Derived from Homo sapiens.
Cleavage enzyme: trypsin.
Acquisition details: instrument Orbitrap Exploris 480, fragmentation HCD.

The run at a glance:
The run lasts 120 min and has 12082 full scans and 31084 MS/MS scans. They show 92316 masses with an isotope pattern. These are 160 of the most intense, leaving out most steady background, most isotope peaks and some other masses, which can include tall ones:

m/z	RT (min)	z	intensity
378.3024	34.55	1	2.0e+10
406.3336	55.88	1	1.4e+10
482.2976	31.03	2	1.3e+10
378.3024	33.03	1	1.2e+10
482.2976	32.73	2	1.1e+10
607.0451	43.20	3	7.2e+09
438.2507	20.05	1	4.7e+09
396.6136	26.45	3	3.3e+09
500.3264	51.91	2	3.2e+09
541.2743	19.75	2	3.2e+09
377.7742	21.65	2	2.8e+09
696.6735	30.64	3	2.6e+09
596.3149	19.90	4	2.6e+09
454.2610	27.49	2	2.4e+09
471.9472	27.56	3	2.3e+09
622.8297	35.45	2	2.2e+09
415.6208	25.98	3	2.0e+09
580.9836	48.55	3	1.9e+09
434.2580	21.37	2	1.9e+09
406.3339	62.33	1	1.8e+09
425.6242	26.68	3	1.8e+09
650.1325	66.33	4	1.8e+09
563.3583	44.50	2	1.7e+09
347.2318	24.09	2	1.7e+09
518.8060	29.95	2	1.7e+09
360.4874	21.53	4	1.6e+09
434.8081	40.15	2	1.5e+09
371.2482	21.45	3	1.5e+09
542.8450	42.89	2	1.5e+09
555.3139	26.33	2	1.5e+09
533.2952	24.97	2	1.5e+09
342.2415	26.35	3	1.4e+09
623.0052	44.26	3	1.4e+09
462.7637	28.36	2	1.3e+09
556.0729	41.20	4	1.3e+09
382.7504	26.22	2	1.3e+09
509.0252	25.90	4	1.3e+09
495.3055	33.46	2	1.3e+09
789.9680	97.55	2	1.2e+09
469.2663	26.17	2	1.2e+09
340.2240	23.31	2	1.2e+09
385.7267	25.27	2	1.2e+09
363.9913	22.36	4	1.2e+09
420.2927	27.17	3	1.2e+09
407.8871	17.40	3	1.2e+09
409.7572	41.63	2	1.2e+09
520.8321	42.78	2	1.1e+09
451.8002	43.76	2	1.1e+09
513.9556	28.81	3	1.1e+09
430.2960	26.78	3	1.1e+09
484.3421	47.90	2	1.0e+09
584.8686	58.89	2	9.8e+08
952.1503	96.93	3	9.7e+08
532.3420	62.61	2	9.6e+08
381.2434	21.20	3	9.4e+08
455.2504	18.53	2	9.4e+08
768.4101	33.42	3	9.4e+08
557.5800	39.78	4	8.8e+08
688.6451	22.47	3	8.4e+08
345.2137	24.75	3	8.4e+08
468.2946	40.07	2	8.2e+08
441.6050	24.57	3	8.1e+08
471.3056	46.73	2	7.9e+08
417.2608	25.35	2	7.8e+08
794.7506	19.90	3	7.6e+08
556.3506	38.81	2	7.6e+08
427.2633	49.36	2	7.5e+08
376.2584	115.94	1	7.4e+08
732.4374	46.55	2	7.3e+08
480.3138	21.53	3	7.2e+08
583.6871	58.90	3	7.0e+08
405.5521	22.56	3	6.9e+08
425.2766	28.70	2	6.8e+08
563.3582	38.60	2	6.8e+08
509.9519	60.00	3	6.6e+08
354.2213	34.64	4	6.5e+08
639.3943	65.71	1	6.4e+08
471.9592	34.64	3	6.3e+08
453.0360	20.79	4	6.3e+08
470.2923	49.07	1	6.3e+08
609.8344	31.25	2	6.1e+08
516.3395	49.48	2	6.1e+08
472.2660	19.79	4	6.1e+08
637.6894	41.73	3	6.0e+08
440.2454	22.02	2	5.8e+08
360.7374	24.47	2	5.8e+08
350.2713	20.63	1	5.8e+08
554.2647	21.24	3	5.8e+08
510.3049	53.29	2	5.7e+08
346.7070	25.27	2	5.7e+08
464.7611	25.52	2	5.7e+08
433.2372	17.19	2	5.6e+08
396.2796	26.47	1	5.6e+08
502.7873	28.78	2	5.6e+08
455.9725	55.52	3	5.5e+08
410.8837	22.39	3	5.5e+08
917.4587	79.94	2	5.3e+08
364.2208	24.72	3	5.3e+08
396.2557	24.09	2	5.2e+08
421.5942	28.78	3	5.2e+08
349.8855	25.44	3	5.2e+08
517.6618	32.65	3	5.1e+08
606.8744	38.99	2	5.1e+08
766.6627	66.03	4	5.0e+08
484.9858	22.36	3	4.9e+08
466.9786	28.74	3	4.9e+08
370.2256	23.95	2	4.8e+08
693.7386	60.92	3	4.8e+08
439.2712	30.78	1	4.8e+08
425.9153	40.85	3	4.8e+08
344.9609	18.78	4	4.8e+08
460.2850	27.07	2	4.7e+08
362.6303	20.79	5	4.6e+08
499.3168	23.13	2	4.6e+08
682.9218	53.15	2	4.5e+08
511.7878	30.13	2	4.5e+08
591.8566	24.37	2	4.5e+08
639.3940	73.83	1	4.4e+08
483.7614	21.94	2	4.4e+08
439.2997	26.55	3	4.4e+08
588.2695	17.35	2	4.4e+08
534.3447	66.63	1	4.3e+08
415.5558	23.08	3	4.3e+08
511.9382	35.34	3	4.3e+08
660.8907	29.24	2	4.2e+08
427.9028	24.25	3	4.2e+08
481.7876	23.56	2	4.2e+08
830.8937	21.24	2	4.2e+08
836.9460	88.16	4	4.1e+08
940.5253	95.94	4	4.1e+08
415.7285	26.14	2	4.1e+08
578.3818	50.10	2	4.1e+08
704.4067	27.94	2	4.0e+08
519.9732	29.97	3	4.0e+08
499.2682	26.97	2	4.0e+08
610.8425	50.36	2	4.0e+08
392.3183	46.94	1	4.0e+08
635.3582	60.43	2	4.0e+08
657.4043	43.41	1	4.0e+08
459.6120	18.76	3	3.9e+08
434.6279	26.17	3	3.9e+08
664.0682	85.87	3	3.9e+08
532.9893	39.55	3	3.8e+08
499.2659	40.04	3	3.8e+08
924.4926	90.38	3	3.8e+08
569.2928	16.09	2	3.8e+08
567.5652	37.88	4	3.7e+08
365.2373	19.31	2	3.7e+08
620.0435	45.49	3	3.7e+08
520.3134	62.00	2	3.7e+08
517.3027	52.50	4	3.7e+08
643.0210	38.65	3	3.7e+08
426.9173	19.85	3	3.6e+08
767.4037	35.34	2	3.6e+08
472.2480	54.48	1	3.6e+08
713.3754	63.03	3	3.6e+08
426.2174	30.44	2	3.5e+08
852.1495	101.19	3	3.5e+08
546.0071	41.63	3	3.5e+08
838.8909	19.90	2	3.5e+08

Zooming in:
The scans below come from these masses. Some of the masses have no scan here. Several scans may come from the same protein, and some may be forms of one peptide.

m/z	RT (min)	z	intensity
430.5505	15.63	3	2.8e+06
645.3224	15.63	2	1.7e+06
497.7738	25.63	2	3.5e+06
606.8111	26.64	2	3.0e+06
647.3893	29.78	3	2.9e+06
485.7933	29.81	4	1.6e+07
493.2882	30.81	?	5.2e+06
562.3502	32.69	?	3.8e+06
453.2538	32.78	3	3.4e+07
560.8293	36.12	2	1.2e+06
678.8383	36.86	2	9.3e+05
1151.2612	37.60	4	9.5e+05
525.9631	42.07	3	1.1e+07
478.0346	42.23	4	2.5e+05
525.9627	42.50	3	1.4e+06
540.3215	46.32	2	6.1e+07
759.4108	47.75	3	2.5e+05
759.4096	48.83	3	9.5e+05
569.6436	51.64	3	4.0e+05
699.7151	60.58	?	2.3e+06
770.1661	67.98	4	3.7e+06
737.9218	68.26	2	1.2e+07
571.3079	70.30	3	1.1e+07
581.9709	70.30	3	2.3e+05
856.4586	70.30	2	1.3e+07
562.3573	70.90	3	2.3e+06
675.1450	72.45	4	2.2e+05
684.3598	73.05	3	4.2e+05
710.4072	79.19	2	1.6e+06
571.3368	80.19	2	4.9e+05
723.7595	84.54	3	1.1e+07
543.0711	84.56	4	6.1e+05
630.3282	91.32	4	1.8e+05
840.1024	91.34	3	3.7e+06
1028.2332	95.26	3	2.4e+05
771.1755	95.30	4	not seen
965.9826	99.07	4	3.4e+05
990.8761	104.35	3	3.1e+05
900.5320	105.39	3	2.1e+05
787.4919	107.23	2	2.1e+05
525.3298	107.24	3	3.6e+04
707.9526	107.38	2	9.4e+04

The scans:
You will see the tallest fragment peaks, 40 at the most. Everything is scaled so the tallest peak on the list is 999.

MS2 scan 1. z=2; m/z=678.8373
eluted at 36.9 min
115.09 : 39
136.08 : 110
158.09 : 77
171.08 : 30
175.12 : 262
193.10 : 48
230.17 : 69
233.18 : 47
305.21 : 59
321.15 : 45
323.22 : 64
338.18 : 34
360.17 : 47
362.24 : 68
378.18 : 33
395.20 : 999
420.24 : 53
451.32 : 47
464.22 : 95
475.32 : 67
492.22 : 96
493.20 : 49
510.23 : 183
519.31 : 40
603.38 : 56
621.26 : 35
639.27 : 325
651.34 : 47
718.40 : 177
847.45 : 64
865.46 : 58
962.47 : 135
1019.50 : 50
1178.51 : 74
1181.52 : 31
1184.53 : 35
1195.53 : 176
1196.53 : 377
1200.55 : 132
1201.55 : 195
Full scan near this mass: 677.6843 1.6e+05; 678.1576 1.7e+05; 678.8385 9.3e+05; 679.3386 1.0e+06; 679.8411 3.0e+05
Candidates: {"(tmtpro)-GLQDEDGYR": 0.99}
Protein: Complement C4-A (C4A, P0C0L4) (or a close relative)
Marked peaks: 395.20 y3, 639.27 y5, 175.12 y1, 510.23 y4, 718.40 b4, 962.47 b6, 136.08 imm. Y, 492.22 y4-H2O, 158.09 y1-NH3, 362.24 b1, 475.32 b2, 847.45 b5, 305.21 tag ion, 603.38 b3, 1019.50 b7, 493.20 y4-NH3, 321.15 y2-NH3, 621.26 y5-H2O, 338.18 y2, 378.18 y3-NH3

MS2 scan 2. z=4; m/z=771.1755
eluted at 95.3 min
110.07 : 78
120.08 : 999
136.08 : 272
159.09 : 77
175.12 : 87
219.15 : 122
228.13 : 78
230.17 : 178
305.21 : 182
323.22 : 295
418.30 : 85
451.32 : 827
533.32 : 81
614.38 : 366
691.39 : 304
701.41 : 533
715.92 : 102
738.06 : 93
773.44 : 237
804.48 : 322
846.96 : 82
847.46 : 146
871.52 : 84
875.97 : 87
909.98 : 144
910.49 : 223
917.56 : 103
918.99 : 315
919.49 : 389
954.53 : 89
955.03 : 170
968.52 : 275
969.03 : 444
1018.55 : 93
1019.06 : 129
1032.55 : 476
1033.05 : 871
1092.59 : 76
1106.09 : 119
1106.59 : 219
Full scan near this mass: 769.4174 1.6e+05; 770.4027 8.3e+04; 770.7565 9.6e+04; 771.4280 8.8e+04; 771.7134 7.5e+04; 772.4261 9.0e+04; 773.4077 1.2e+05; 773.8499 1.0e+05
Candidates: {"(tmtpro)-EVTGIITQGARN(deam)FGSVQFVASYK(tmtpro)": 0.75, "(tmtpro)-EVTGIITQ(deam)GARNFGSVQFVASYK(tmtpro)": 0.15}
Too few site-determining ions to place the modification firmly.
Protein: Lactadherin (MFGE8, Q08431)
Marked peaks under the best match: 120.08 imm. F, 1033.05 b17 2+ isotope, 451.32 y1, 701.41 y3, 1032.55 b17 2+, 969.03 b16 2+ isotope, 919.49 b15 2+ isotope, 614.38 y2, 804.48 b5, 918.99 b15 2+, 691.39 b4, 968.52 b16 2+, 136.08 imm. Y, 910.49 b15-H2O 2+ isotope, 1106.59 b18 2+ isotope, 305.21 tag ion, 847.46 b13 2+ isotope, 909.98 b15-H2O 2+, 1106.09 b18 2+, 917.56 b6, 715.92 b11 2+, 871.52 y5, 846.96 b13 2+, 533.32 b2, 228.13 VQ internal

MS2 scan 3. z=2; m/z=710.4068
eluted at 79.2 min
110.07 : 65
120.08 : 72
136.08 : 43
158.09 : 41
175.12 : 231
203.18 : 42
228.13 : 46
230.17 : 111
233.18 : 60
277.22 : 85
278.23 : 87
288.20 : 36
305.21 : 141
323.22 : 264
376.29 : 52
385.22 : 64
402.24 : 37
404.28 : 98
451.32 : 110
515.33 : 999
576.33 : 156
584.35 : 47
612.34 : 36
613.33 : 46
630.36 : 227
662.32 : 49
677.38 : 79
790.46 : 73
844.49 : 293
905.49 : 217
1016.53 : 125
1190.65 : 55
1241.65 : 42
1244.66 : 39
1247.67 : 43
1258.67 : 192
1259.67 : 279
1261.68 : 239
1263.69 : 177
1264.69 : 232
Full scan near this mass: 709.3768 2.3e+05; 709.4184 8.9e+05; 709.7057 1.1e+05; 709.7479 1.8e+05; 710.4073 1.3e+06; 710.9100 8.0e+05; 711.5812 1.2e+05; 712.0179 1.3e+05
Candidates: {"(tmtpro)-VGDTLN(deam)LNLR": 0.99}
Protein: Complement C4-A (C4A, P0C0L4) (or a close relative)
Marked peaks: 515.33 y4, 844.49 y7, 175.12 y1, 630.36 y5, 905.49 b6, 576.33 b3, 305.21 tag ion, 1016.53 y9, 404.28 b1, 677.38 b4, 790.46 b5, 385.22 y3-NH3, 376.29 a1, 228.13 LN internal, 613.33 y5-NH3, 158.09 y1-NH3, 402.24 y3, 288.20 y2

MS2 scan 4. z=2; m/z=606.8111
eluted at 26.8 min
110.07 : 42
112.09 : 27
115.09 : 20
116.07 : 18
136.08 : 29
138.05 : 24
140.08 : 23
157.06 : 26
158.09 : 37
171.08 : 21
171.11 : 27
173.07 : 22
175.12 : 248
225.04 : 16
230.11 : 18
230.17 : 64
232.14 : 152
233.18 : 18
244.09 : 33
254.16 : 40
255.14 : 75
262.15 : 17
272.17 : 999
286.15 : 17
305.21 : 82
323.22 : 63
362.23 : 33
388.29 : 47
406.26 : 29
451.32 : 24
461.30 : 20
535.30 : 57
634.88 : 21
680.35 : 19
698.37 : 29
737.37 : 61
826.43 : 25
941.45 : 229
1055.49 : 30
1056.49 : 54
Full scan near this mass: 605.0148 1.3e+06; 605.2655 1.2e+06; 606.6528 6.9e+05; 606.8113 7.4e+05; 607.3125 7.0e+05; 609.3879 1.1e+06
Candidates: {"(tmtpro)-TEYQDPR": 0.99}
Protein: Lactadherin (MFGE8, Q08431)
Marked peaks: 272.17 y2, 175.12 y1, 941.45 b5, 305.21 tag ion, 255.14 y2-NH3, 535.30 b2, 254.16 y2-H2O, 158.09 y1-NH3, 244.09 QD internal, 136.08 imm. Y, 698.37 b3, 406.26 b1, 112.09 imm. R-NH3, 826.43 b4, 680.35 b3-H2O

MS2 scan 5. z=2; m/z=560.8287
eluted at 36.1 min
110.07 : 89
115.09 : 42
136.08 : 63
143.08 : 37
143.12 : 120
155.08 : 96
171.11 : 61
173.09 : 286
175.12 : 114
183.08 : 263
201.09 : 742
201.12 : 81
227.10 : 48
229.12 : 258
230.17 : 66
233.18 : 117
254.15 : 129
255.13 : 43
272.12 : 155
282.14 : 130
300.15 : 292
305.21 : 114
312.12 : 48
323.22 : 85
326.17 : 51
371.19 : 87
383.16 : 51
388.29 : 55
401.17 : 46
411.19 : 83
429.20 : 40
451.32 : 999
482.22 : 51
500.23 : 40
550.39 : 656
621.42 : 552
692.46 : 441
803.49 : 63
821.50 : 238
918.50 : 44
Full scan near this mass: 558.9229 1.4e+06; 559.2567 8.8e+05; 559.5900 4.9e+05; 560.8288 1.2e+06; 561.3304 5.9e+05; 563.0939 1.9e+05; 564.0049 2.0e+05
Candidates: {"EAVEAAVK(tmtpro)": 0.99}
Protein: Nicotinamide N-methyltransferase (NNMT, P40261)
Marked peaks: 451.32 y1, 201.09 b2, 550.39 y2, 621.42 y3, 692.46 y4, 300.15 b3, 173.09 a2, 183.08 b2-H2O, 229.12 VE internal, 821.50 y5, 272.12 EAA internal, 282.14 b3-H2O, 143.12 AV-CO internal, 305.21 tag ion, 371.19 AVEA internal, 411.19 b4-H2O, 201.12 VE-CO internal, 803.49 y5-H2O, 171.11 AV internal, 482.22 b5-H2O, 115.09 AA-CO internal, 429.20 b4, 500.23 b5, 143.08 AA internal

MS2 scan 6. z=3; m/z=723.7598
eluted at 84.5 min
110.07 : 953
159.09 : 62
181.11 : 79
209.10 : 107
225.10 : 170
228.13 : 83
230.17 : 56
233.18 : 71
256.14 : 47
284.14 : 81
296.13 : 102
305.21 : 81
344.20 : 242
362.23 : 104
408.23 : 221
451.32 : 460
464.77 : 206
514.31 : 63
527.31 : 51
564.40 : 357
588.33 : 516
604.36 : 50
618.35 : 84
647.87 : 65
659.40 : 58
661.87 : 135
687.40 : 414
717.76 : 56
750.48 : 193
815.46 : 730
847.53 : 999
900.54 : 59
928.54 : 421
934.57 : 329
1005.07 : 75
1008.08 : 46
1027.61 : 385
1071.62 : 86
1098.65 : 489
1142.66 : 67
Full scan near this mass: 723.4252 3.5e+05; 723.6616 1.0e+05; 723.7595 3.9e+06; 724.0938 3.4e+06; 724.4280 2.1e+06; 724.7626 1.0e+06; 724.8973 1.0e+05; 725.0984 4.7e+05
Candidates: {"(tmtpro)-GPEVQLVAHSPWLK(tmtpro)": 0.99}
Protein: Complement C4-A (C4A, P0C0L4) (or a close relative)
Marked peaks: 847.53 y4, 110.07 imm. H, 815.46 b5, 588.33 b3, 1098.65 b8, 451.32 y1, 928.54 b6, 687.40 b4, 1027.61 b7, 564.40 y2, 934.57 y5, 750.48 y3, 225.10 HS internal, 661.87 b10 2+, 209.10 AH internal, 362.23 b1, 296.13 AHS internal, 1071.62 y6, 618.35 b9 2+, 228.13 VQ internal, 284.14 PW internal, 305.21 tag ion, 181.11 AH-CO internal, 1142.66 y7, 159.09 imm. W, 900.54 a6, 659.40 a4, 717.76 precursor-H2O 3+, 527.31 y6-H2O 2+, 256.14 PW-CO internal

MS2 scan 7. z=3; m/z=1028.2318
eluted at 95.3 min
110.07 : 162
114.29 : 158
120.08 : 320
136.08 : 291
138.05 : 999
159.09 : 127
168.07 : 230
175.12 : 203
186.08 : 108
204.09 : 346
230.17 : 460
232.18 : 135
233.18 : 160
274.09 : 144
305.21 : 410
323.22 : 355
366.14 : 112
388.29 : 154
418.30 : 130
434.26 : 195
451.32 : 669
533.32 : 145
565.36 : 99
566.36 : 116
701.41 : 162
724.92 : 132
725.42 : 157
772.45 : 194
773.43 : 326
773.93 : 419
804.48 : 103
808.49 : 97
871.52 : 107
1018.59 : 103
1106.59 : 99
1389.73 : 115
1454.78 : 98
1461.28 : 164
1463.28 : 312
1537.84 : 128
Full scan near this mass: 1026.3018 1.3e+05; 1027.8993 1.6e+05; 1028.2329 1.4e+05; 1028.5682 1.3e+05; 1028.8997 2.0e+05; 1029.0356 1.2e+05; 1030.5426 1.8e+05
Candidates: {"(tmtpro)-EVTGIITQGARN(deam)FGSVQFVASYK(tmtpro) isolated at M+1": 0.75, "(tmtpro)-EVTGIITQ(deam)GARNFGSVQFVASYK(tmtpro) isolated at M+1": 0.10}
Protein: Lactadherin (MFGE8, Q08431)
Marked peaks under the best match: 451.32 y1, 773.93 b12 2+ isotope, 305.21 tag ion, 773.43 b12 2+, 120.08 imm. F, 136.08 imm. Y, 434.26 b1, 772.45 y4, 701.41 y3, 533.32 b2, 871.52 y5, 804.48 b5

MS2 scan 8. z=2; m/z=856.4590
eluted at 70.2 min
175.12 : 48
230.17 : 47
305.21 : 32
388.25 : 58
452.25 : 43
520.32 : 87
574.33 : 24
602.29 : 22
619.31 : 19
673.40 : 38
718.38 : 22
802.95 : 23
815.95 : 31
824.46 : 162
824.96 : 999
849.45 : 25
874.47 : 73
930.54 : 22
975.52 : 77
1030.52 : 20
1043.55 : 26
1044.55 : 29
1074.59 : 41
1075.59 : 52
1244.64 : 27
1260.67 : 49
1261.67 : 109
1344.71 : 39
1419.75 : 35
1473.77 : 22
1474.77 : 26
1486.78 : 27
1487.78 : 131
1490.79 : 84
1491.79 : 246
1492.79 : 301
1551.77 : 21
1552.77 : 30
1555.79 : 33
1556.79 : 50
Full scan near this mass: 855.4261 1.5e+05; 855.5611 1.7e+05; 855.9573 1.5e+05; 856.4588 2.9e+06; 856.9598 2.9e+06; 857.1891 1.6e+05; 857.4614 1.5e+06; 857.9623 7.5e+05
Candidates: {"(tmtpro)-M(ox)WVTGVVTQGASR": 0.90}
Protein: Lactadherin (MFGE8, Q08431)
Marked peaks: 824.46 precursor-CH4SO 2+, 975.52 y10, 874.47 y9, 1075.59 b7-H2O, 1260.67 y12, 175.12 y1, 452.25 b1, 1074.59 y11, 673.40 b3-CH4SO, 305.21 tag ion, 574.33 b2-CH4SO, 718.38 y7, 602.29 y6-NH3, 619.31 y6

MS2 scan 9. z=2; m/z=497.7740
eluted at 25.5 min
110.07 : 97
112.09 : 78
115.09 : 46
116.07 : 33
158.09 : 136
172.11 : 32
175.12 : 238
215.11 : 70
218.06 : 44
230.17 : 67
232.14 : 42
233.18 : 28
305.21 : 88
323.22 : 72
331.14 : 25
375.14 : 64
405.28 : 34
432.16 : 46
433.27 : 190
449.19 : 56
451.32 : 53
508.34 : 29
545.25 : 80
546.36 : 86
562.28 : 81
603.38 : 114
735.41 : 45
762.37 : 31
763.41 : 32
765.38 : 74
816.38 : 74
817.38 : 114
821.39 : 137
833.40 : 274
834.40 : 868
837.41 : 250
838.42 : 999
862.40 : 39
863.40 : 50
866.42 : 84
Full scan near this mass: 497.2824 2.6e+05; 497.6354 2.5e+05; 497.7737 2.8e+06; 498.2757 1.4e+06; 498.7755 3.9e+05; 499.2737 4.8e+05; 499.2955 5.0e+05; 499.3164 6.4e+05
Candidates: {"(tmtpro)-AGVAGC(cam)R": 0.65, "(tmtpro)-AGVAC(cam)GR": 0.15}
Two adjacent residues could be the other way round.
Protein: Actin-related protein T3 (ACTRT3, Q9BYD9), if the peptide is right
Marked peaks under the best match: 175.12 y1, 433.27 b2, 158.09 y1-NH3, 603.38 b4, 305.21 tag ion, 562.28 y5, 545.25 y5-NH3, 112.09 imm. R-NH3, 375.14 y3-NH3, 405.28 a2

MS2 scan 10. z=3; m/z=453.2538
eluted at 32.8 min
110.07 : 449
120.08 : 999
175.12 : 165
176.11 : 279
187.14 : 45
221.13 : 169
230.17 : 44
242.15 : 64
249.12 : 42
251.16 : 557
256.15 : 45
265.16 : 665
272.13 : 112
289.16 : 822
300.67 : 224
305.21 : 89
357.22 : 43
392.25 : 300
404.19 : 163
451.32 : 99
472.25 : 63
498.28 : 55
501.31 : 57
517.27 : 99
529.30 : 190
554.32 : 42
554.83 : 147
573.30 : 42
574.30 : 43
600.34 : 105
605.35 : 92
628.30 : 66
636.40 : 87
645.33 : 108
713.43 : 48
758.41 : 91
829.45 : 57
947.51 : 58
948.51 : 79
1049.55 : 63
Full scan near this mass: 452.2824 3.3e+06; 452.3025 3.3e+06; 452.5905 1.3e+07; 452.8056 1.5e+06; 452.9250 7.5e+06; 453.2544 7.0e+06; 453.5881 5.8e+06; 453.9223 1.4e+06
Candidates: {"(tmtpro)-SHALQLN(deam)NR": 0.99}
Protein: Complement C4-A (C4A, P0C0L4) (or a close relative)
Marked peaks: 289.16 y2, 265.16 b2 2+, 110.07 imm. H, 392.25 b1, 300.67 b3 2+, 529.30 b2, 175.12 y1, 404.19 y3, 272.13 y2-NH3, 645.33 y5, 600.34 b3, 517.27 y4, 758.41 y6, 305.21 tag ion, 628.30 y5-NH3, 501.31 a2, 829.45 y7, 713.43 b4, 256.15 b2-H2O 2+, 357.22 b4 2+

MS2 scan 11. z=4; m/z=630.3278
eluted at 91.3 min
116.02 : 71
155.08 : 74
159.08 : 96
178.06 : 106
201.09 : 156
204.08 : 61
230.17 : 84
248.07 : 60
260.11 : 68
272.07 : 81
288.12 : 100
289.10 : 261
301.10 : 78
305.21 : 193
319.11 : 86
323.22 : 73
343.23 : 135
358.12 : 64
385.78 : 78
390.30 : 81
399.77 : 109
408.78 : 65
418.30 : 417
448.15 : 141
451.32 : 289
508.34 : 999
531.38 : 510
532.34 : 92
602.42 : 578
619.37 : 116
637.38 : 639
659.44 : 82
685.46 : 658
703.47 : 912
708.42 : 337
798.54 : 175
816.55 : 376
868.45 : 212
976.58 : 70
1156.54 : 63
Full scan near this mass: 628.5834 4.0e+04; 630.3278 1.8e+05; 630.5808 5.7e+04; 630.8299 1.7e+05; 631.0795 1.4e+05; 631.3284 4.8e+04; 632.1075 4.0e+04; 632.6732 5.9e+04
Candidates: {"(tmtpro)-LLATLC(cam)SAEVC(cam)QC(cam)AEGK(tmtpro)": 0.99}
Protein: Complement C4-A (C4A, P0C0L4) (or a close relative)
Marked peaks: 508.34 y2, 703.47 b4, 685.46 b4-H2O, 637.38 y3, 602.42 b3, 531.38 b2, 418.30 b1, 816.55 b5, 708.42 y4, 451.32 y1, 289.10 C(cam)Q internal, 868.45 y5, 305.21 tag ion, 798.54 b5-H2O, 201.09 AE internal, 448.15 C(cam)SAE internal, 619.37 y3-H2O, 288.12 SAE internal, 159.08 SA internal, 319.11 C(cam)SA internal, 390.30 a1, 301.10 C(cam)SA-H2O internal, 976.58 b6, 260.11 VC(cam) internal, 1156.54 y7, 248.07 C(cam)S internal

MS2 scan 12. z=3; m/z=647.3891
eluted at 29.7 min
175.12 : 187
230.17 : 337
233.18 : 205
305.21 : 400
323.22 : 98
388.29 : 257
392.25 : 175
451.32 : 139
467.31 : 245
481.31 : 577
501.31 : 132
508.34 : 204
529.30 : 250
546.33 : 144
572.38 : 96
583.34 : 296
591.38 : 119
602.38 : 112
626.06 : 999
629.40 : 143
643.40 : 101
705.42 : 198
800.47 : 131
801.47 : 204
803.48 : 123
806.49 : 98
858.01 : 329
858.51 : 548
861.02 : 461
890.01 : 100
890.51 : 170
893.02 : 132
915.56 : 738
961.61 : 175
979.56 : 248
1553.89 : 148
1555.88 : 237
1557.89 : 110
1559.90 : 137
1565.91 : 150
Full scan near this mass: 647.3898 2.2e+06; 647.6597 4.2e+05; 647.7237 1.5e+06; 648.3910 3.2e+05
Candidates: {"(tmtpro)-SHK(tmtpro)PLNM(ox)GK(tmtpro)": 0.99}
Protein: Complement C4-A (C4A, P0C0L4) (or a close relative)
Marked peaks: 626.06 precursor-CH4SO 3+, 915.56 y6-CH4SO, 481.31 b3 2+, 305.21 tag ion, 529.30 b2, 979.56 y6, 508.34 y2, 705.42 y4-CH4SO, 392.25 b1, 961.61 b3, 451.32 y1, 501.31 a2, 591.38 y3-CH4SO, 643.40 b6 2+

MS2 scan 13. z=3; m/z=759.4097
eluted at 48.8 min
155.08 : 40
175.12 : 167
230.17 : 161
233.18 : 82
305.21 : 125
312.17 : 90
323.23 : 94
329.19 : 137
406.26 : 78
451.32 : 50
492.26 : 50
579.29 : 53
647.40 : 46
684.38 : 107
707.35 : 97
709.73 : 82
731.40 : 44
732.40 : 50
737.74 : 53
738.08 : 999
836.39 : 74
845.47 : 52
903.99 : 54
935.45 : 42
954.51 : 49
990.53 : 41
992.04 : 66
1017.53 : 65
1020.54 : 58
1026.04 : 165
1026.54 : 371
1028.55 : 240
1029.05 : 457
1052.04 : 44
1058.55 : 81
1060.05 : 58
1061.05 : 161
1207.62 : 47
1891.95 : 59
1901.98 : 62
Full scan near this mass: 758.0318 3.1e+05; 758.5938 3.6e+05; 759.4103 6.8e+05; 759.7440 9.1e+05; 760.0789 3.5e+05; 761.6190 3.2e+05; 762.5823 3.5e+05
Candidates: {"(tmtpro)-TLQM(ox)DK(tmtpro)VEQSYPGR": 0.99}
Protein: Cell migration-inducing and hyaluronan-binding protein (CEMIP, Q8WUJ3)
Marked peaks: 738.08 precursor-CH4SO 3+, 175.12 y1, 329.19 y3, 305.21 tag ion, 684.38 y9 2+, 707.35 y6, 312.17 y3-NH3, 406.26 b1, 836.39 y7, 579.29 y5, 845.47 b5-CH4SO, 492.26 y4, 647.40 b3, 935.45 y8

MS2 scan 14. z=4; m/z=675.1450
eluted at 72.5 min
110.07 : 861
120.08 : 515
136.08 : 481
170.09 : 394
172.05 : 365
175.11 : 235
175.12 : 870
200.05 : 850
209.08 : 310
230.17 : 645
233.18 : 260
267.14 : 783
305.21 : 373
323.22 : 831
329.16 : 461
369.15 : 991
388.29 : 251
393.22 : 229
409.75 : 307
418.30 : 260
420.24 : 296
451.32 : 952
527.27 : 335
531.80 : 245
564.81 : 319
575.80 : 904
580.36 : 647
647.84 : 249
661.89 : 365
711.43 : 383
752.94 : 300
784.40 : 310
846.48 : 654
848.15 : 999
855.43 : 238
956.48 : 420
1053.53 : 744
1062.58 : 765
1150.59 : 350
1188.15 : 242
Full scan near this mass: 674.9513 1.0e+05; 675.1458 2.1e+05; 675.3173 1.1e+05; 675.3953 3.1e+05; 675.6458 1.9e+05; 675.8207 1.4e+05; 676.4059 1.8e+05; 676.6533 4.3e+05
Candidates: {"(tmtpro)-DK(tmtpro)VELEVTLPGEGK(tmtpro)DR": 0.90}
Protein: Protein argonaute-2 (AGO2, Q9UKV8)
Marked peaks: 175.12 y1, 1062.58 y7, 711.43 b7 2+, 305.21 tag ion, 661.89 b6 2+, 752.94 b8-H2O 2+, 420.24 b1, 531.80 y7 2+

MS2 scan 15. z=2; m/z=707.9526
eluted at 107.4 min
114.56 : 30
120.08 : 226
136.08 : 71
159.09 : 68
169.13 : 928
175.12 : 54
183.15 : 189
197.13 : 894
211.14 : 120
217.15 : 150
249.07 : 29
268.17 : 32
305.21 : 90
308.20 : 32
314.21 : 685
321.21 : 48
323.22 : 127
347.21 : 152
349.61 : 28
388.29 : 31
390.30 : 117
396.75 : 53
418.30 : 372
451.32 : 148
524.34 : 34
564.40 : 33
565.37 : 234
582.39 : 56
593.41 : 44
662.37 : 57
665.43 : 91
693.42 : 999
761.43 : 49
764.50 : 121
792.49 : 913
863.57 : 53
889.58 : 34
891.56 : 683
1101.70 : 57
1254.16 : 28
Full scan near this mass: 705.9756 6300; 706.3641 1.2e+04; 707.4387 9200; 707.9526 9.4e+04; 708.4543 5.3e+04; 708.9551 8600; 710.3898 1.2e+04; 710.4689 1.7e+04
Candidates: {"(tmtpro)-IFQVVPIPVV": 0.99}
Protein: Cell migration-inducing and hyaluronan-binding protein (CEMIP, Q8WUJ3)
Marked peaks: 693.42 b3, 169.13 VP-CO internal, 792.49 b4, 197.13 VP internal, 314.21 y3, 891.56 b5, 418.30 b1, 565.37 b2, 120.08 imm. F, 183.15 PI-CO internal, 217.15 y2, 764.50 a4, 211.14 PI internal, 390.30 a1, 665.43 a3, 305.21 tag ion, 1101.70 b7, 863.57 a5, 524.34 y5, 308.20 PIP internal

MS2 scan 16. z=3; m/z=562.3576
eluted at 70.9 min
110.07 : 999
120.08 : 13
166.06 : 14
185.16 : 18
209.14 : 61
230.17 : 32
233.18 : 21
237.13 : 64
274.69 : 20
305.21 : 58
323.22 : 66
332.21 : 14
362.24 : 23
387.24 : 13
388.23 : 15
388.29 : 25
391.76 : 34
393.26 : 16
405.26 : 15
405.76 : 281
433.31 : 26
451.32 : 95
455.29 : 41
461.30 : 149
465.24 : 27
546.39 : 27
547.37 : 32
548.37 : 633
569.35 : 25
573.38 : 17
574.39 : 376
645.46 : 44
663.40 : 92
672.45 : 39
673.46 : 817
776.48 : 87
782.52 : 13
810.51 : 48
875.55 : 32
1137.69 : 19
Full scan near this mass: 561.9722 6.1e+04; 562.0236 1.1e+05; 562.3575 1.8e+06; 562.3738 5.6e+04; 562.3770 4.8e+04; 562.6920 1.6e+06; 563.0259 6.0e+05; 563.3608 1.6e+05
Candidates: {"(tmtpro)-GVIVHVIDPK(tmtpro)": 0.99}
Protein: Cell migration-inducing and hyaluronan-binding protein (CEMIP, Q8WUJ3)
Marked peaks: 110.07 imm. H, 673.46 b4, 548.37 y2, 574.39 b3, 405.76 b5 2+, 461.30 b2, 451.32 y1, 663.40 y3, 776.48 y4, 237.13 VH internal, 209.14 VH-CO internal, 305.21 tag ion, 810.51 b5, 645.46 a4, 455.29 b6 2+, 875.55 y5, 546.39 a3, 465.24 HVID internal, 433.31 a2, 569.35 b8 2+, 362.24 b1, 274.69 y2 2+, 1137.69 b8, 782.52 a5

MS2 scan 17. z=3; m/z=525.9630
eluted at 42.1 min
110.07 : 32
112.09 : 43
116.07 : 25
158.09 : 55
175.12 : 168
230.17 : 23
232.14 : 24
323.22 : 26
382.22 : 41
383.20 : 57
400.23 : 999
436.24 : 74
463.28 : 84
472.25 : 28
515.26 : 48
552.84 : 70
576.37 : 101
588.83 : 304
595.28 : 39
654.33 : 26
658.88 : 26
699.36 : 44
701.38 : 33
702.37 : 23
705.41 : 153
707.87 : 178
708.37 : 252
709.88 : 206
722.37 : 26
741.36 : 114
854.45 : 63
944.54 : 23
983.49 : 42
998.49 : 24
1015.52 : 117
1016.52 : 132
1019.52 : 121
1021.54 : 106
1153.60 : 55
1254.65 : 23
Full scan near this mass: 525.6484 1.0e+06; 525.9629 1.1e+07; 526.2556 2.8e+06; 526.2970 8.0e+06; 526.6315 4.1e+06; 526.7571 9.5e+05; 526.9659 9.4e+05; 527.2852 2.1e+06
Candidates: {"(tmtpro)-TGLELSRDPAGR": 0.99}
Protein: Phospholipid transfer protein (PLTP, P55058)
Marked peaks: 400.23 y4, 588.83 b8 2+, 175.12 y1, 705.41 b4, 741.36 y7-NH3, 576.37 b3, 463.28 b2, 436.24 y8 2+, 854.45 y8-NH3, 383.20 y4-NH3, 1153.60 y11-NH3, 158.09 y1-NH3, 515.26 y5, 112.09 imm. R-NH3, 983.49 y9-NH3, 382.22 y4-H2O, 701.38 b11 2+, 472.25 LSRD internal, 654.33 y6-NH3, 232.14 y2

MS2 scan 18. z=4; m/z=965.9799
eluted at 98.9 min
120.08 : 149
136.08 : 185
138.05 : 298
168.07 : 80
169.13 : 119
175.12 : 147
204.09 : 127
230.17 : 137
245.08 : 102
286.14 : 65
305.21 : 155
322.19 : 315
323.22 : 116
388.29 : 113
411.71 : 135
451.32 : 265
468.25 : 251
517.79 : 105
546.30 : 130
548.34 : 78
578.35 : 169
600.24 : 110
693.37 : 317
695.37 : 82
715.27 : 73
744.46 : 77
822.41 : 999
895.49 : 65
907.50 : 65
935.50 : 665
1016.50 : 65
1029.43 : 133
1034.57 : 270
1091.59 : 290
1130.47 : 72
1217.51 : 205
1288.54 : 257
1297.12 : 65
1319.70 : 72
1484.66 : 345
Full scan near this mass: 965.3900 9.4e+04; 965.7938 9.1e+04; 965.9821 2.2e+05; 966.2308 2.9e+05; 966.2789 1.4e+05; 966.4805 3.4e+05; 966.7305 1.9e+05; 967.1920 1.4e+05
Candidates: {"(tmtpro)-SSVDELVGIDYSLM(ox)K(tmtpro)DPVASTSNLDM(diox)DFR": 0.85}
Protein: Phospholipid transfer protein (PLTP, P55058)
Marked peaks: 822.41 b5, 935.50 b6, 1484.66 y13, 693.37 b4, 322.19 y2, 1091.59 b8, 1034.57 b7, 1288.54 y11, 1217.51 y10, 136.08 imm. Y, 578.35 b3, 305.21 tag ion, 120.08 imm. F, 175.12 y1, 1029.43 y8, 600.24 y4, 245.08 DE internal, 695.37 M(ox)K(tmtpro)D internal, 548.34 K(tmtpro)D internal, 744.46 K(tmtpro)DPV internal, 715.27 y5, 1130.47 y9, 1319.70 b10, 907.50 a6, 1016.50 y15 2+, 286.14 GID internal

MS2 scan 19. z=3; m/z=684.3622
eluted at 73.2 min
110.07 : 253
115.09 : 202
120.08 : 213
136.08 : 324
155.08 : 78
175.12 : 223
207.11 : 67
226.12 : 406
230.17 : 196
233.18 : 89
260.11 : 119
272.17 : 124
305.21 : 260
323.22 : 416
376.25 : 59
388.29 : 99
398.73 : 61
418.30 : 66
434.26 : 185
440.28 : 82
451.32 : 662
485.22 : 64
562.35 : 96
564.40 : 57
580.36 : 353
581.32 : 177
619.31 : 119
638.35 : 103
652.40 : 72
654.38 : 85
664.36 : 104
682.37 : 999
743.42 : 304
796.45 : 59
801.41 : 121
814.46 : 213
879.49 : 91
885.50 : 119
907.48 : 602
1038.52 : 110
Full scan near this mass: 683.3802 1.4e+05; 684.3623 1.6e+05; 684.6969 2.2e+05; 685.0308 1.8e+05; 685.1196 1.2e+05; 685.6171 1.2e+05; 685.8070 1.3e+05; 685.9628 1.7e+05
Candidates: {"(tmtpro)-EFTPQMQAAYQ(deam)K(tmtpro)": 0.99}
Protein: Hemoglobin subunit delta (HBD, P02042) (or a close relative)
Marked peaks: 682.37 b3, 451.32 y1, 907.48 b5, 226.12 PQ internal, 580.36 y2, 136.08 imm. Y, 743.42 y3, 305.21 tag ion, 120.08 imm. F, 814.46 y4, 434.26 b1, 581.32 b2, 260.11 QM internal, 885.50 y5, 1038.52 b6, 664.36 b3-H2O, 562.35 y2-H2O, 879.49 a5, 654.38 a3, 485.22 PQMQ internal, 796.45 y4-H2O

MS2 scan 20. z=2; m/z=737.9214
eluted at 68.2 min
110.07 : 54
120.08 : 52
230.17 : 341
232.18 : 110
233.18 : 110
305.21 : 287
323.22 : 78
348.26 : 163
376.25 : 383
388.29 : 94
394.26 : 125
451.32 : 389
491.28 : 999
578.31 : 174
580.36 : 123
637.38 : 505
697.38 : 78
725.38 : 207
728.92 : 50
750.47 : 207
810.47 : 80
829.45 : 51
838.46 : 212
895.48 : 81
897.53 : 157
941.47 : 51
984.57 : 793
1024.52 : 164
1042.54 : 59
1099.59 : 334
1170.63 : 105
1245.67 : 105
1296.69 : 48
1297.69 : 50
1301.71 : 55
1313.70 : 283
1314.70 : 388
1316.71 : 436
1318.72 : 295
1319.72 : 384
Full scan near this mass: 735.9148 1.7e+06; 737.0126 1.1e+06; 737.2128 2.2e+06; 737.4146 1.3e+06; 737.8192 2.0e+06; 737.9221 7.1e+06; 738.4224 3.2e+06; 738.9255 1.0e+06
Candidates: {"(tmtpro)-AN(deam)SFLGEK(tmtpro)": 0.99}
Protein: Complement C4-A (C4A, P0C0L4)
Marked peaks: 491.28 b2, 984.57 y6, 637.38 y3, 451.32 y1, 376.25 b1, 1099.59 y7, 305.21 tag ion, 838.46 b5, 725.38 b4, 750.47 y4, 578.31 b3, 1024.52 b7, 348.26 a1, 897.53 y5, 580.36 y2, 895.48 b6, 810.47 a5, 697.38 a4, 120.08 imm. F, 728.92 precursor-H2O 2+

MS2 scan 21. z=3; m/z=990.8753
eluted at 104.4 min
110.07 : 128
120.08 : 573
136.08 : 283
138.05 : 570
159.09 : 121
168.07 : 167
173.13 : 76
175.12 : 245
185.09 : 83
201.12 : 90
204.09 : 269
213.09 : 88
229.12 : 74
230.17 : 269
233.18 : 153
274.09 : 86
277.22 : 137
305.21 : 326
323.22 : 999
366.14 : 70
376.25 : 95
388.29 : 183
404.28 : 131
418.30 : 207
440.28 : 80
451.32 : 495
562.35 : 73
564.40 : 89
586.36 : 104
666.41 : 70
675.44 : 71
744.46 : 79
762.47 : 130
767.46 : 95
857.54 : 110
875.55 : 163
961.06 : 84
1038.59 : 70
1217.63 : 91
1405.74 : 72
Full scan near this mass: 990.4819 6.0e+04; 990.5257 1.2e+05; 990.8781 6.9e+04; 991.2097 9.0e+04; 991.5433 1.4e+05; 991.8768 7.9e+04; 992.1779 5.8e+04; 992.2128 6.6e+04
Candidates: {"(tmtpro)-AEFQDALEK(tmtpro)LNMGITDLQGLR": 0.90}
Protein: Complement C4-A (C4A, P0C0L4) (or a close relative)
Marked peaks: 120.08 imm. F, 305.21 tag ion, 175.12 y1, 586.36 y5, 376.25 b1, 1217.63 y11, 1038.59 y16 2+

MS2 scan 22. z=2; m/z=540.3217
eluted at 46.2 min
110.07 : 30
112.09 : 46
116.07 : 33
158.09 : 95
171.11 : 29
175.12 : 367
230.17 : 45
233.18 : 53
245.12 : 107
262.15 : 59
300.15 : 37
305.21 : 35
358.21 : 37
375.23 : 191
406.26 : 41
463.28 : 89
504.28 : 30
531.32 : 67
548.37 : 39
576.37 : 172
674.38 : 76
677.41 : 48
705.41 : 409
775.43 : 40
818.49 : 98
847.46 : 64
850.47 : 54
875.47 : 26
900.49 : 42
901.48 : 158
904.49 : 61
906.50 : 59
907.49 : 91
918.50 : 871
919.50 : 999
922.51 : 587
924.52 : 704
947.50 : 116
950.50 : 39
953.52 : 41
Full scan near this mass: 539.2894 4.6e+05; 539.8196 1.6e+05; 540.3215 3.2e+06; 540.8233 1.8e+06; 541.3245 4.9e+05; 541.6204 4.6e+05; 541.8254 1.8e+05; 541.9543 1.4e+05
Against scan 17, this peptide measures about 496.24 Da lighter. The peaks in common include scan 17's b2, b3, b4 and y1.
Candidates: {"(tmtpro)-TGLELSR": 0.99}
Protein: Phospholipid transfer protein (PLTP, P55058)
Marked peaks: 705.41 b4, 175.12 y1, 375.23 y3, 576.37 b3, 245.12 y2-NH3, 818.49 b5, 158.09 y1-NH3, 463.28 b2, 674.38 y6, 531.32 precursor-H2O 2+, 262.15 y2, 677.41 a4, 112.09 imm. R-NH3, 406.26 b1, 548.37 a3, 300.15 GLE internal, 358.21 y3-NH3, 305.21 tag ion, 504.28 y4

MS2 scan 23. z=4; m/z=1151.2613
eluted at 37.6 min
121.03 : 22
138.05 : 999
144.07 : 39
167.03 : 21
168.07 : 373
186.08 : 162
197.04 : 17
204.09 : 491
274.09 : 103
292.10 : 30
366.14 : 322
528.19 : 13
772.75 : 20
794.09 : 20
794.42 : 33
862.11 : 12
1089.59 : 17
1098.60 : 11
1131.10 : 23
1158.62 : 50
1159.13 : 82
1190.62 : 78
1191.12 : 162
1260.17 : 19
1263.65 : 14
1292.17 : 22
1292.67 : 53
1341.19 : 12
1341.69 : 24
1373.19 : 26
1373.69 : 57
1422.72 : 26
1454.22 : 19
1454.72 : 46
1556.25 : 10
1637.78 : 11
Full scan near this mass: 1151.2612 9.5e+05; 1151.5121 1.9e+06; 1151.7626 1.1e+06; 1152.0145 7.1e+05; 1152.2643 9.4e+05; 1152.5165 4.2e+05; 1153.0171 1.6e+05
Candidates: no reliable match

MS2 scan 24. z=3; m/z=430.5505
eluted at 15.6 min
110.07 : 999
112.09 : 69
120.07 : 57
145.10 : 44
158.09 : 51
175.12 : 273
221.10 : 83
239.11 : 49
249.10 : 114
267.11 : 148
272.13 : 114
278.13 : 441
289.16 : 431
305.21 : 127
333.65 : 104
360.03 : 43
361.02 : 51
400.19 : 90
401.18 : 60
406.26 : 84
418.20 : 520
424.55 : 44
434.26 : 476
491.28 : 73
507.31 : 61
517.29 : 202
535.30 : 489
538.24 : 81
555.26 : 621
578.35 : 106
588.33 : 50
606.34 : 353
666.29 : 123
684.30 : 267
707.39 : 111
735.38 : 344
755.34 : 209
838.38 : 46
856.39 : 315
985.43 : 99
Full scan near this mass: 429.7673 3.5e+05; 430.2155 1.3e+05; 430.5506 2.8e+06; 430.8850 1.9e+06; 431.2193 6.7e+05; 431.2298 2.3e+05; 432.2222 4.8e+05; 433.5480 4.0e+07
Candidates: {"(tmtpro)-ETAEHENR": 0.99}
Protein: Equilibrative nucleobase transporter 1 (SLC43A3, Q8NBI5)
Marked peaks: 110.07 imm. H, 555.26 y4, 418.20 y3, 535.30 b2, 434.26 b1, 278.13 y4 2+, 289.16 y2, 606.34 b3, 735.38 b4, 856.39 y7, 175.12 y1, 684.30 y5, 755.34 y6, 517.29 b2-H2O, 267.11 EH internal, 305.21 tag ion, 666.29 y5-H2O, 249.10 EH-H2O internal, 272.13 y2-NH3, 707.39 a4, 578.35 a3, 333.65 y5-H2O 2+, 400.19 y3-H2O, 406.26 a1, 538.24 y4-NH3, 112.09 imm. R-NH3, 507.31 a2, 401.18 y3-NH3, 158.09 y1-NH3, 588.33 b3-H2O, 239.11 EH-CO internal, 838.38 y7-H2O, 424.55 precursor-H2O 3+

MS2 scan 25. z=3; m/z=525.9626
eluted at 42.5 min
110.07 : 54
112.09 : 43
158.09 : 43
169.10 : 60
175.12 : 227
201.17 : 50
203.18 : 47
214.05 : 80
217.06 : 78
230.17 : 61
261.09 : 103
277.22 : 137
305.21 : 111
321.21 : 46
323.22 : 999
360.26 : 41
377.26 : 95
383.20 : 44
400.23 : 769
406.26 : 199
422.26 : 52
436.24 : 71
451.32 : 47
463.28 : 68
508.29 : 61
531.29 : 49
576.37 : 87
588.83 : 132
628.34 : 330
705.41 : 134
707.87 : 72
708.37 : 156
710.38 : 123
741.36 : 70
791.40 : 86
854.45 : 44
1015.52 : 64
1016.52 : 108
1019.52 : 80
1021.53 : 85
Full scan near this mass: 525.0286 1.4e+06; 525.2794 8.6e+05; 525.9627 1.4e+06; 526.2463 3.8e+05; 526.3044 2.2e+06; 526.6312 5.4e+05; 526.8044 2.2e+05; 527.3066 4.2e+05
Same precursor as scan 17 and at about the same time. Recurring here: that scan's b2, b3, b4, b8 2+, y1, y4 and y8 2+.
Candidates: {"(tmtpro)-TGLELSRDPAGR": 0.99}
Protein: Phospholipid transfer protein (PLTP, P55058)
Marked peaks: 400.23 y4, 175.12 y1, 406.26 b1, 705.41 b4, 588.83 b8 2+, 305.21 tag ion, 576.37 b3, 436.24 y8 2+, 741.36 y7-NH3, 463.28 b2, 169.10 PA internal, 383.20 y4-NH3, 854.45 y8-NH3, 112.09 imm. R-NH3, 158.09 y1-NH3

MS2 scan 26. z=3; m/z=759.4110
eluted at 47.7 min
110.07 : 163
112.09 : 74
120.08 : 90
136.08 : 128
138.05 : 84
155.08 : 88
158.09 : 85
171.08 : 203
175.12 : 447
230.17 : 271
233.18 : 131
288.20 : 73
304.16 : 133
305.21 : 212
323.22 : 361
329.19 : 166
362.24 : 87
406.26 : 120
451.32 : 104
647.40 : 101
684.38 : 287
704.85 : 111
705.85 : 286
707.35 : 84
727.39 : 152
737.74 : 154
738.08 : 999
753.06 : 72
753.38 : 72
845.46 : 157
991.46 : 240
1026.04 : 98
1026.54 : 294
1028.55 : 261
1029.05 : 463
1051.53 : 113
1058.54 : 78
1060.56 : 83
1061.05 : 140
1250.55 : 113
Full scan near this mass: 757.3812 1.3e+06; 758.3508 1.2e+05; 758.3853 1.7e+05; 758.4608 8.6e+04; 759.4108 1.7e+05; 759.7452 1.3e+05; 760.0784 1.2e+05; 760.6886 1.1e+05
Same precursor as scan 13. Shared peaks include scan 13's b1, b3, y1, y3, y6 and y9 2+.
Candidates: {"(tmtpro)-TLQM(ox)DK(tmtpro)VEQSYPGR": 0.90}
Protein: Cell migration-inducing and hyaluronan-binding protein (CEMIP, Q8WUJ3)
Marked peaks: 738.08 precursor-CH4SO 3+, 175.12 y1, 684.38 y9 2+, 305.21 tag ion, 329.19 y3, 845.46 b5-CH4SO, 136.08 imm. Y, 406.26 b1, 647.40 b3, 158.09 y1-NH3, 707.35 y6, 112.09 imm. R-NH3

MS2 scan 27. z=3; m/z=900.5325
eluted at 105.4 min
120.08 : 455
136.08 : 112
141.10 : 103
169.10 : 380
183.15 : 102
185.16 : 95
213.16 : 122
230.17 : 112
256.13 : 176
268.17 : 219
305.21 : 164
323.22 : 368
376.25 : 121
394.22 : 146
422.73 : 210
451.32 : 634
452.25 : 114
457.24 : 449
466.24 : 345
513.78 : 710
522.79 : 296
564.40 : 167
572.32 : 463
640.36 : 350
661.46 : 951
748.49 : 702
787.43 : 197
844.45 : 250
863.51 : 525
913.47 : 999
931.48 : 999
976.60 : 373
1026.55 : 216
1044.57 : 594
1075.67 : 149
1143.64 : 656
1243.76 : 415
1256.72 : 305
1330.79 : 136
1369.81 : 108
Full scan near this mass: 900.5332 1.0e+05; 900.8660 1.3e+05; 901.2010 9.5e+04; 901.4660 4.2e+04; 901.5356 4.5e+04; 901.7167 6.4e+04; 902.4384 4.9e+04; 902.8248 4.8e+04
Candidates: {"(tmtpro)-ATYFGSIVLLSPAVIDSPLK(tmtpro)": 0.99}
Protein: Phospholipid transfer protein (PLTP, P55058)
Marked peaks: 913.47 b6-H2O, 931.48 b6, 661.46 y3, 748.49 y4, 1143.64 b8, 451.32 y1, 1044.57 b7, 863.51 y5, 120.08 imm. F, 1243.76 y9, 169.10 PA internal, 976.60 y6, 640.36 b3, 1256.72 b9, 844.45 b5, 268.17 PAV internal, 1026.55 b7-H2O, 787.43 b4, 256.13 SPA internal, 564.40 y2, 305.21 tag ion, 1075.67 y7, 1330.79 y10, 213.16 IV internal, 376.25 b1, 136.08 imm. Y, 1369.81 b10, 141.10 PA-CO internal, 185.16 IV-CO internal

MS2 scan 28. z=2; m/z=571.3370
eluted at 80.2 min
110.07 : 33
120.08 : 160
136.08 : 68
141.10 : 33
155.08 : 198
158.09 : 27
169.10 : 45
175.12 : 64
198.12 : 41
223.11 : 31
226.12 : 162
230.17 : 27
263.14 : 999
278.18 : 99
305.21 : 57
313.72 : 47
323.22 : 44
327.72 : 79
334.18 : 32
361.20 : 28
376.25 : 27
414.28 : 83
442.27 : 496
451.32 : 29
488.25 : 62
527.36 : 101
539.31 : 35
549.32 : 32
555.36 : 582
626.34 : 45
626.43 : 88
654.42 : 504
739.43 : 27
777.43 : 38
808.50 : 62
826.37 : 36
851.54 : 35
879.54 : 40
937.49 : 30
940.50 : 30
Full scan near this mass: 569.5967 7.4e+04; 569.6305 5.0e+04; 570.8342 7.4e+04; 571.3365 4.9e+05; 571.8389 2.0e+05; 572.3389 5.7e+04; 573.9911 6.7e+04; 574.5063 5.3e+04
Candidates: {"(tmtpro)-HLVPGAPF": 0.95}
Protein: Complement C4-A (C4A, P0C0L4) (or a close relative)
Marked peaks: 263.14 y2, 555.36 b2, 654.42 b3, 442.27 b1, 155.08 PG internal, 226.12 PGA internal, 120.08 imm. F, 527.36 a2, 626.43 a3, 414.28 a1, 488.25 y5, 808.50 b5, 305.21 tag ion, 169.10 AP internal, 879.54 b6, 851.54 a6, 110.07 imm. H, 141.10 AP-CO internal, 334.18 y3

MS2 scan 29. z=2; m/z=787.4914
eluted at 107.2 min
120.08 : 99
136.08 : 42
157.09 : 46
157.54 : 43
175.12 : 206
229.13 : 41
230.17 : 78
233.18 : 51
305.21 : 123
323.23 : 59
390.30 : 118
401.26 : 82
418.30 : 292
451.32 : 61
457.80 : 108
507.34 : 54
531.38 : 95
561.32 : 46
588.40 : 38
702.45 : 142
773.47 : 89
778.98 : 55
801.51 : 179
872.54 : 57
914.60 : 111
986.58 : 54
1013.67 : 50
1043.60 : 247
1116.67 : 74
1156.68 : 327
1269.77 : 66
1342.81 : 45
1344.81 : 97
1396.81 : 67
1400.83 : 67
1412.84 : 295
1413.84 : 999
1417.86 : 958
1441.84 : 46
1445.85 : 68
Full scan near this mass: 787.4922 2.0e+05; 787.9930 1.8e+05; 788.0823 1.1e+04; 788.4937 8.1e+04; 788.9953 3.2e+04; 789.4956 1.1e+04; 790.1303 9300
Candidates: {"(tmtpro)-LLGNVLVCVLAR": 0.99}
Protein: Hemoglobin subunit delta (HBD, P02042) (or a close relative)
Marked peaks: 1156.68 y11, 418.30 b1, 1043.60 y10, 175.12 y1, 801.51 b5, 702.45 b4, 305.21 tag ion, 390.30 a1, 914.60 b6, 531.38 b2, 773.47 y7, 1116.67 b8, 872.54 y8, 778.98 precursor-NH3 2+, 986.58 y9, 1013.67 b7, 561.32 y5, 229.13 y2-NH3, 588.40 b3

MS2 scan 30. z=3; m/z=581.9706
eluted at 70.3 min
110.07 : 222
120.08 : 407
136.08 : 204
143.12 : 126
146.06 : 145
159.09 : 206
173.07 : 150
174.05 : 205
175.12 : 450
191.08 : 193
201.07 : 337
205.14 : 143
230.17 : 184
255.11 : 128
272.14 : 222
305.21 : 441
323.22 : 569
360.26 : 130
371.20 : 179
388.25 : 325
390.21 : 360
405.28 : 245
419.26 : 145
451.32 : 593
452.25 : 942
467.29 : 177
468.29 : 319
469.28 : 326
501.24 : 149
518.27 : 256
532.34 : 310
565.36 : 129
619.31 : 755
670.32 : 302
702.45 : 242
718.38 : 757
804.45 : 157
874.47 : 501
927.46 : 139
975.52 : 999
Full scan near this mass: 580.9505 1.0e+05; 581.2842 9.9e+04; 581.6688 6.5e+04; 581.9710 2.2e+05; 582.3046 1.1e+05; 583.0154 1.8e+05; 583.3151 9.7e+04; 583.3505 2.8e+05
Relative to scan 8, this peptide measures about 31.99 Da heavier. The peaks in common include scan 8's b1, y1, y6, y7, y9 and y10.
Candidates: {"(tmtpro)-M(ox)W(diox)VTGVVTQGASR": 0.90}
Protein: Lactadherin (MFGE8, Q08431)
Marked peaks: 975.52 y10, 452.25 b1, 718.38 y7, 619.31 y6, 874.47 y9, 175.12 y1, 305.21 tag ion, 390.21 y4, 670.32 b2, 518.27 y5, 159.09 imm. W, 501.24 y5-NH3, 927.46 b5

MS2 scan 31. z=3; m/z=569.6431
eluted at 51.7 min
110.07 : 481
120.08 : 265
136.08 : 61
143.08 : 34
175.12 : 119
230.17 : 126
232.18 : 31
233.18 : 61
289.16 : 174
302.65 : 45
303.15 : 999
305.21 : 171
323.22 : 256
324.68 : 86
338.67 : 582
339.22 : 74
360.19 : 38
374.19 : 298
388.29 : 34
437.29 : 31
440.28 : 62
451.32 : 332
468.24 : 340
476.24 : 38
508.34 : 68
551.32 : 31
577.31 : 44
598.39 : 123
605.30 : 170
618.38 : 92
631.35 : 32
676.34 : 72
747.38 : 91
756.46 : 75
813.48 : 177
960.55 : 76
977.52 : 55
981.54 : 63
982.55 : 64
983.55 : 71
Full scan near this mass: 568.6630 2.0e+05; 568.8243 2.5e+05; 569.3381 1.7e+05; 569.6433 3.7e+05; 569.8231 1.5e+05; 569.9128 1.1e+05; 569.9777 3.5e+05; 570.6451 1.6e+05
Candidates: {"(tmtpro)-M(diox)HAAFGGTFK(tmtpro)": 0.90}
Protein: Phospholipid transfer protein (PLTP, P55058)
Marked peaks: 303.15 b2 2+, 338.67 b3 2+, 110.07 imm. H, 468.24 b1, 451.32 y1, 374.19 b4 2+, 120.08 imm. F, 813.48 y5, 305.21 tag ion, 605.30 b2, 598.39 y2, 747.38 b4, 960.55 y6, 756.46 y4, 676.34 b3, 577.31 a2, 476.24 b6 2+, 143.08 AA internal

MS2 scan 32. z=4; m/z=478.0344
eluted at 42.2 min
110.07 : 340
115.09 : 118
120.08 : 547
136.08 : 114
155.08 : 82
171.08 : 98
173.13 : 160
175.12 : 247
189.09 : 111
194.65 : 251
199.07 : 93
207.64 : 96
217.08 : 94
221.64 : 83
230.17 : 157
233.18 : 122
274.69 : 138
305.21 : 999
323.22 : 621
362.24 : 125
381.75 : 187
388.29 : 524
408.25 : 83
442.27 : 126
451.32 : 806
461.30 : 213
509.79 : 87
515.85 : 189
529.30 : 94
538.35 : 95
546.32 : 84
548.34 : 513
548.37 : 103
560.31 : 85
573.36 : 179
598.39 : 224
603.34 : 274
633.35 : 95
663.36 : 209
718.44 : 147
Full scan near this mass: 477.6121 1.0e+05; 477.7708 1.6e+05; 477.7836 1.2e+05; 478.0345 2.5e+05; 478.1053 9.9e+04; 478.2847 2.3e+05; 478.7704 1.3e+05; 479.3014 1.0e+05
Candidates: {"DK(tmtpro)DTDK(tmtpro)FK(tmtpro)": 0.99}
Protein: Eukaryotic translation initiation factor 4H (EIF4H, Q15056)
Marked peaks: 305.21 tag ion, 451.32 y1, 120.08 imm. F, 548.34 b2, 598.39 y2, 663.36 b3, 515.85 y3 2+, 573.36 y4 2+

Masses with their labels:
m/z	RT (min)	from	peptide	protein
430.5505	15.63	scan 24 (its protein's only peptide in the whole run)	(tmtpro)-ETAEHENR	SLC43A3 (rests on one peptide)
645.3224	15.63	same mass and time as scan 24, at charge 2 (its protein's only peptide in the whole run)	(tmtpro)-ETAEHENR	SLC43A3 (rests on one peptide)
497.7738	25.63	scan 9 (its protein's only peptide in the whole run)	(tmtpro)-AGVAGC(cam)R (uncertain)	ACTRT3, if the peptide is right (rests on one peptide)
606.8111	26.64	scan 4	(tmtpro)-TEYQDPR	MFGE8
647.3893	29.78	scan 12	(tmtpro)-SHK(tmtpro)PLNM(ox)GK(tmtpro)	C4A (or a close relative)
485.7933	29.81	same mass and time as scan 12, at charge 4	(tmtpro)-SHK(tmtpro)PLNM(ox)GK(tmtpro)	C4A (or a close relative)
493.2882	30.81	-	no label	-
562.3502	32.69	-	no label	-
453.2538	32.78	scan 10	(tmtpro)-SHALQLN(deam)NR	C4A (or a close relative)
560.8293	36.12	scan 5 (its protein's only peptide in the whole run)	EAVEAAVK(tmtpro)	NNMT (rests on one peptide)
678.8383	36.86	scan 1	(tmtpro)-GLQDEDGYR	C4A (or a close relative)
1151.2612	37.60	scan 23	no label	-
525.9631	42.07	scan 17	(tmtpro)-TGLELSRDPAGR	PLTP
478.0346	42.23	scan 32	DK(tmtpro)DTDK(tmtpro)FK(tmtpro)	EIF4H
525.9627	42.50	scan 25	(tmtpro)-TGLELSRDPAGR	PLTP
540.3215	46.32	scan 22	(tmtpro)-TGLELSR	PLTP
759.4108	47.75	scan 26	(tmtpro)-TLQM(ox)DK(tmtpro)VEQSYPGR	CEMIP
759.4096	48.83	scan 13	(tmtpro)-TLQM(ox)DK(tmtpro)VEQSYPGR	CEMIP
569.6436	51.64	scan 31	(tmtpro)-M(diox)HAAFGGTFK(tmtpro)	PLTP
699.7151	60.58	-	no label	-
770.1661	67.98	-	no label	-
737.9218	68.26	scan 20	(tmtpro)-AN(deam)SFLGEK(tmtpro)	C4A
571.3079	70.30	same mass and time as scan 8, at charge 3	(tmtpro)-M(ox)WVTGVVTQGASR	MFGE8
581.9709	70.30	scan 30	(tmtpro)-M(ox)W(diox)VTGVVTQGASR	MFGE8
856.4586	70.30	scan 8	(tmtpro)-M(ox)WVTGVVTQGASR	MFGE8
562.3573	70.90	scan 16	(tmtpro)-GVIVHVIDPK(tmtpro)	CEMIP
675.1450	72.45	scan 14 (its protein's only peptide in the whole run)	(tmtpro)-DK(tmtpro)VELEVTLPGEGK(tmtpro)DR	AGO2 (rests on one peptide)
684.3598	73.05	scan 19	(tmtpro)-EFTPQMQAAYQ(deam)K(tmtpro)	HBD (or a close relative)
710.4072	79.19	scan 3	(tmtpro)-VGDTLN(deam)LNLR	C4A (or a close relative)
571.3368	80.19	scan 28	(tmtpro)-HLVPGAPF	C4A (or a close relative)
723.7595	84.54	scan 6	(tmtpro)-GPEVQLVAHSPWLK(tmtpro)	C4A (or a close relative)
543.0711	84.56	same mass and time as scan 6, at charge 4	(tmtpro)-GPEVQLVAHSPWLK(tmtpro)	C4A (or a close relative)
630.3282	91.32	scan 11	(tmtpro)-LLATLC(cam)SAEVC(cam)QC(cam)AEGK(tmtpro)	C4A (or a close relative)
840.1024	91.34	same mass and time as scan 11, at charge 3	(tmtpro)-LLATLC(cam)SAEVC(cam)QC(cam)AEGK(tmtpro)	C4A (or a close relative)
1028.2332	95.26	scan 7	(tmtpro)-EVTGIITQGARN(deam)FGSVQFVASYK(tmtpro) isolated at M+1 (uncertain)	MFGE8
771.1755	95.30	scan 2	(tmtpro)-EVTGIITQGARN(deam)FGSVQFVASYK(tmtpro) (site uncertain)	MFGE8
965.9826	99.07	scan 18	(tmtpro)-SSVDELVGIDYSLM(ox)K(tmtpro)DPVASTSNLDM(diox)DFR	PLTP
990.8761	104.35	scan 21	(tmtpro)-AEFQDALEK(tmtpro)LNMGITDLQGLR	C4A (or a close relative)
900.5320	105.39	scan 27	(tmtpro)-ATYFGSIVLLSPAVIDSPLK(tmtpro)	PLTP
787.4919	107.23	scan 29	(tmtpro)-LLGNVLVCVLAR	HBD (or a close relative)
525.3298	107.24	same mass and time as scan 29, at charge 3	(tmtpro)-LLGNVLVCVLAR	HBD (or a close relative)
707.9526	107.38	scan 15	(tmtpro)-IFQVVPIPVV	CEMIP

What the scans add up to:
- Scans 1, 3, 6, 10, 11, 12, 20, 21 and 28: 9 peptides of Complement C4-A (C4A, P0C0L4). These scans cover residues 105-118, 317-337, 377-384, 485-494, 615-623, 1175-1182, 1341-1349, 1578-1594 and 1605-1613 of its 1744 residues. 8 of the peptides could also come from a close relative.
- Scans 2, 4, 7, 8 and 30: 3 peptides of Lactadherin (MFGE8, Q08431). These scans cover residues 136-148, 298-320 and 331-337 of its 387 residues.
- Scans 13, 15, 16 and 26: 3 peptides of Cell migration-inducing and hyaluronan-binding protein (CEMIP, Q8WUJ3). These scans cover residues 188-197, 1113-1126 and 1347-1356 of its 1361 residues.
- Scans 17, 18, 22, 25, 27 and 31: 5 peptides of Phospholipid transfer protein (PLTP, P55058). These scans cover residues 127-138, 153-162, 207-235 and 305-324 of its 493 residues.
- Scans 19 and 29: 2 peptides of Hemoglobin subunit delta (HBD, P02042). These scans cover residues 106-117 and 122-133 of its 147 residues.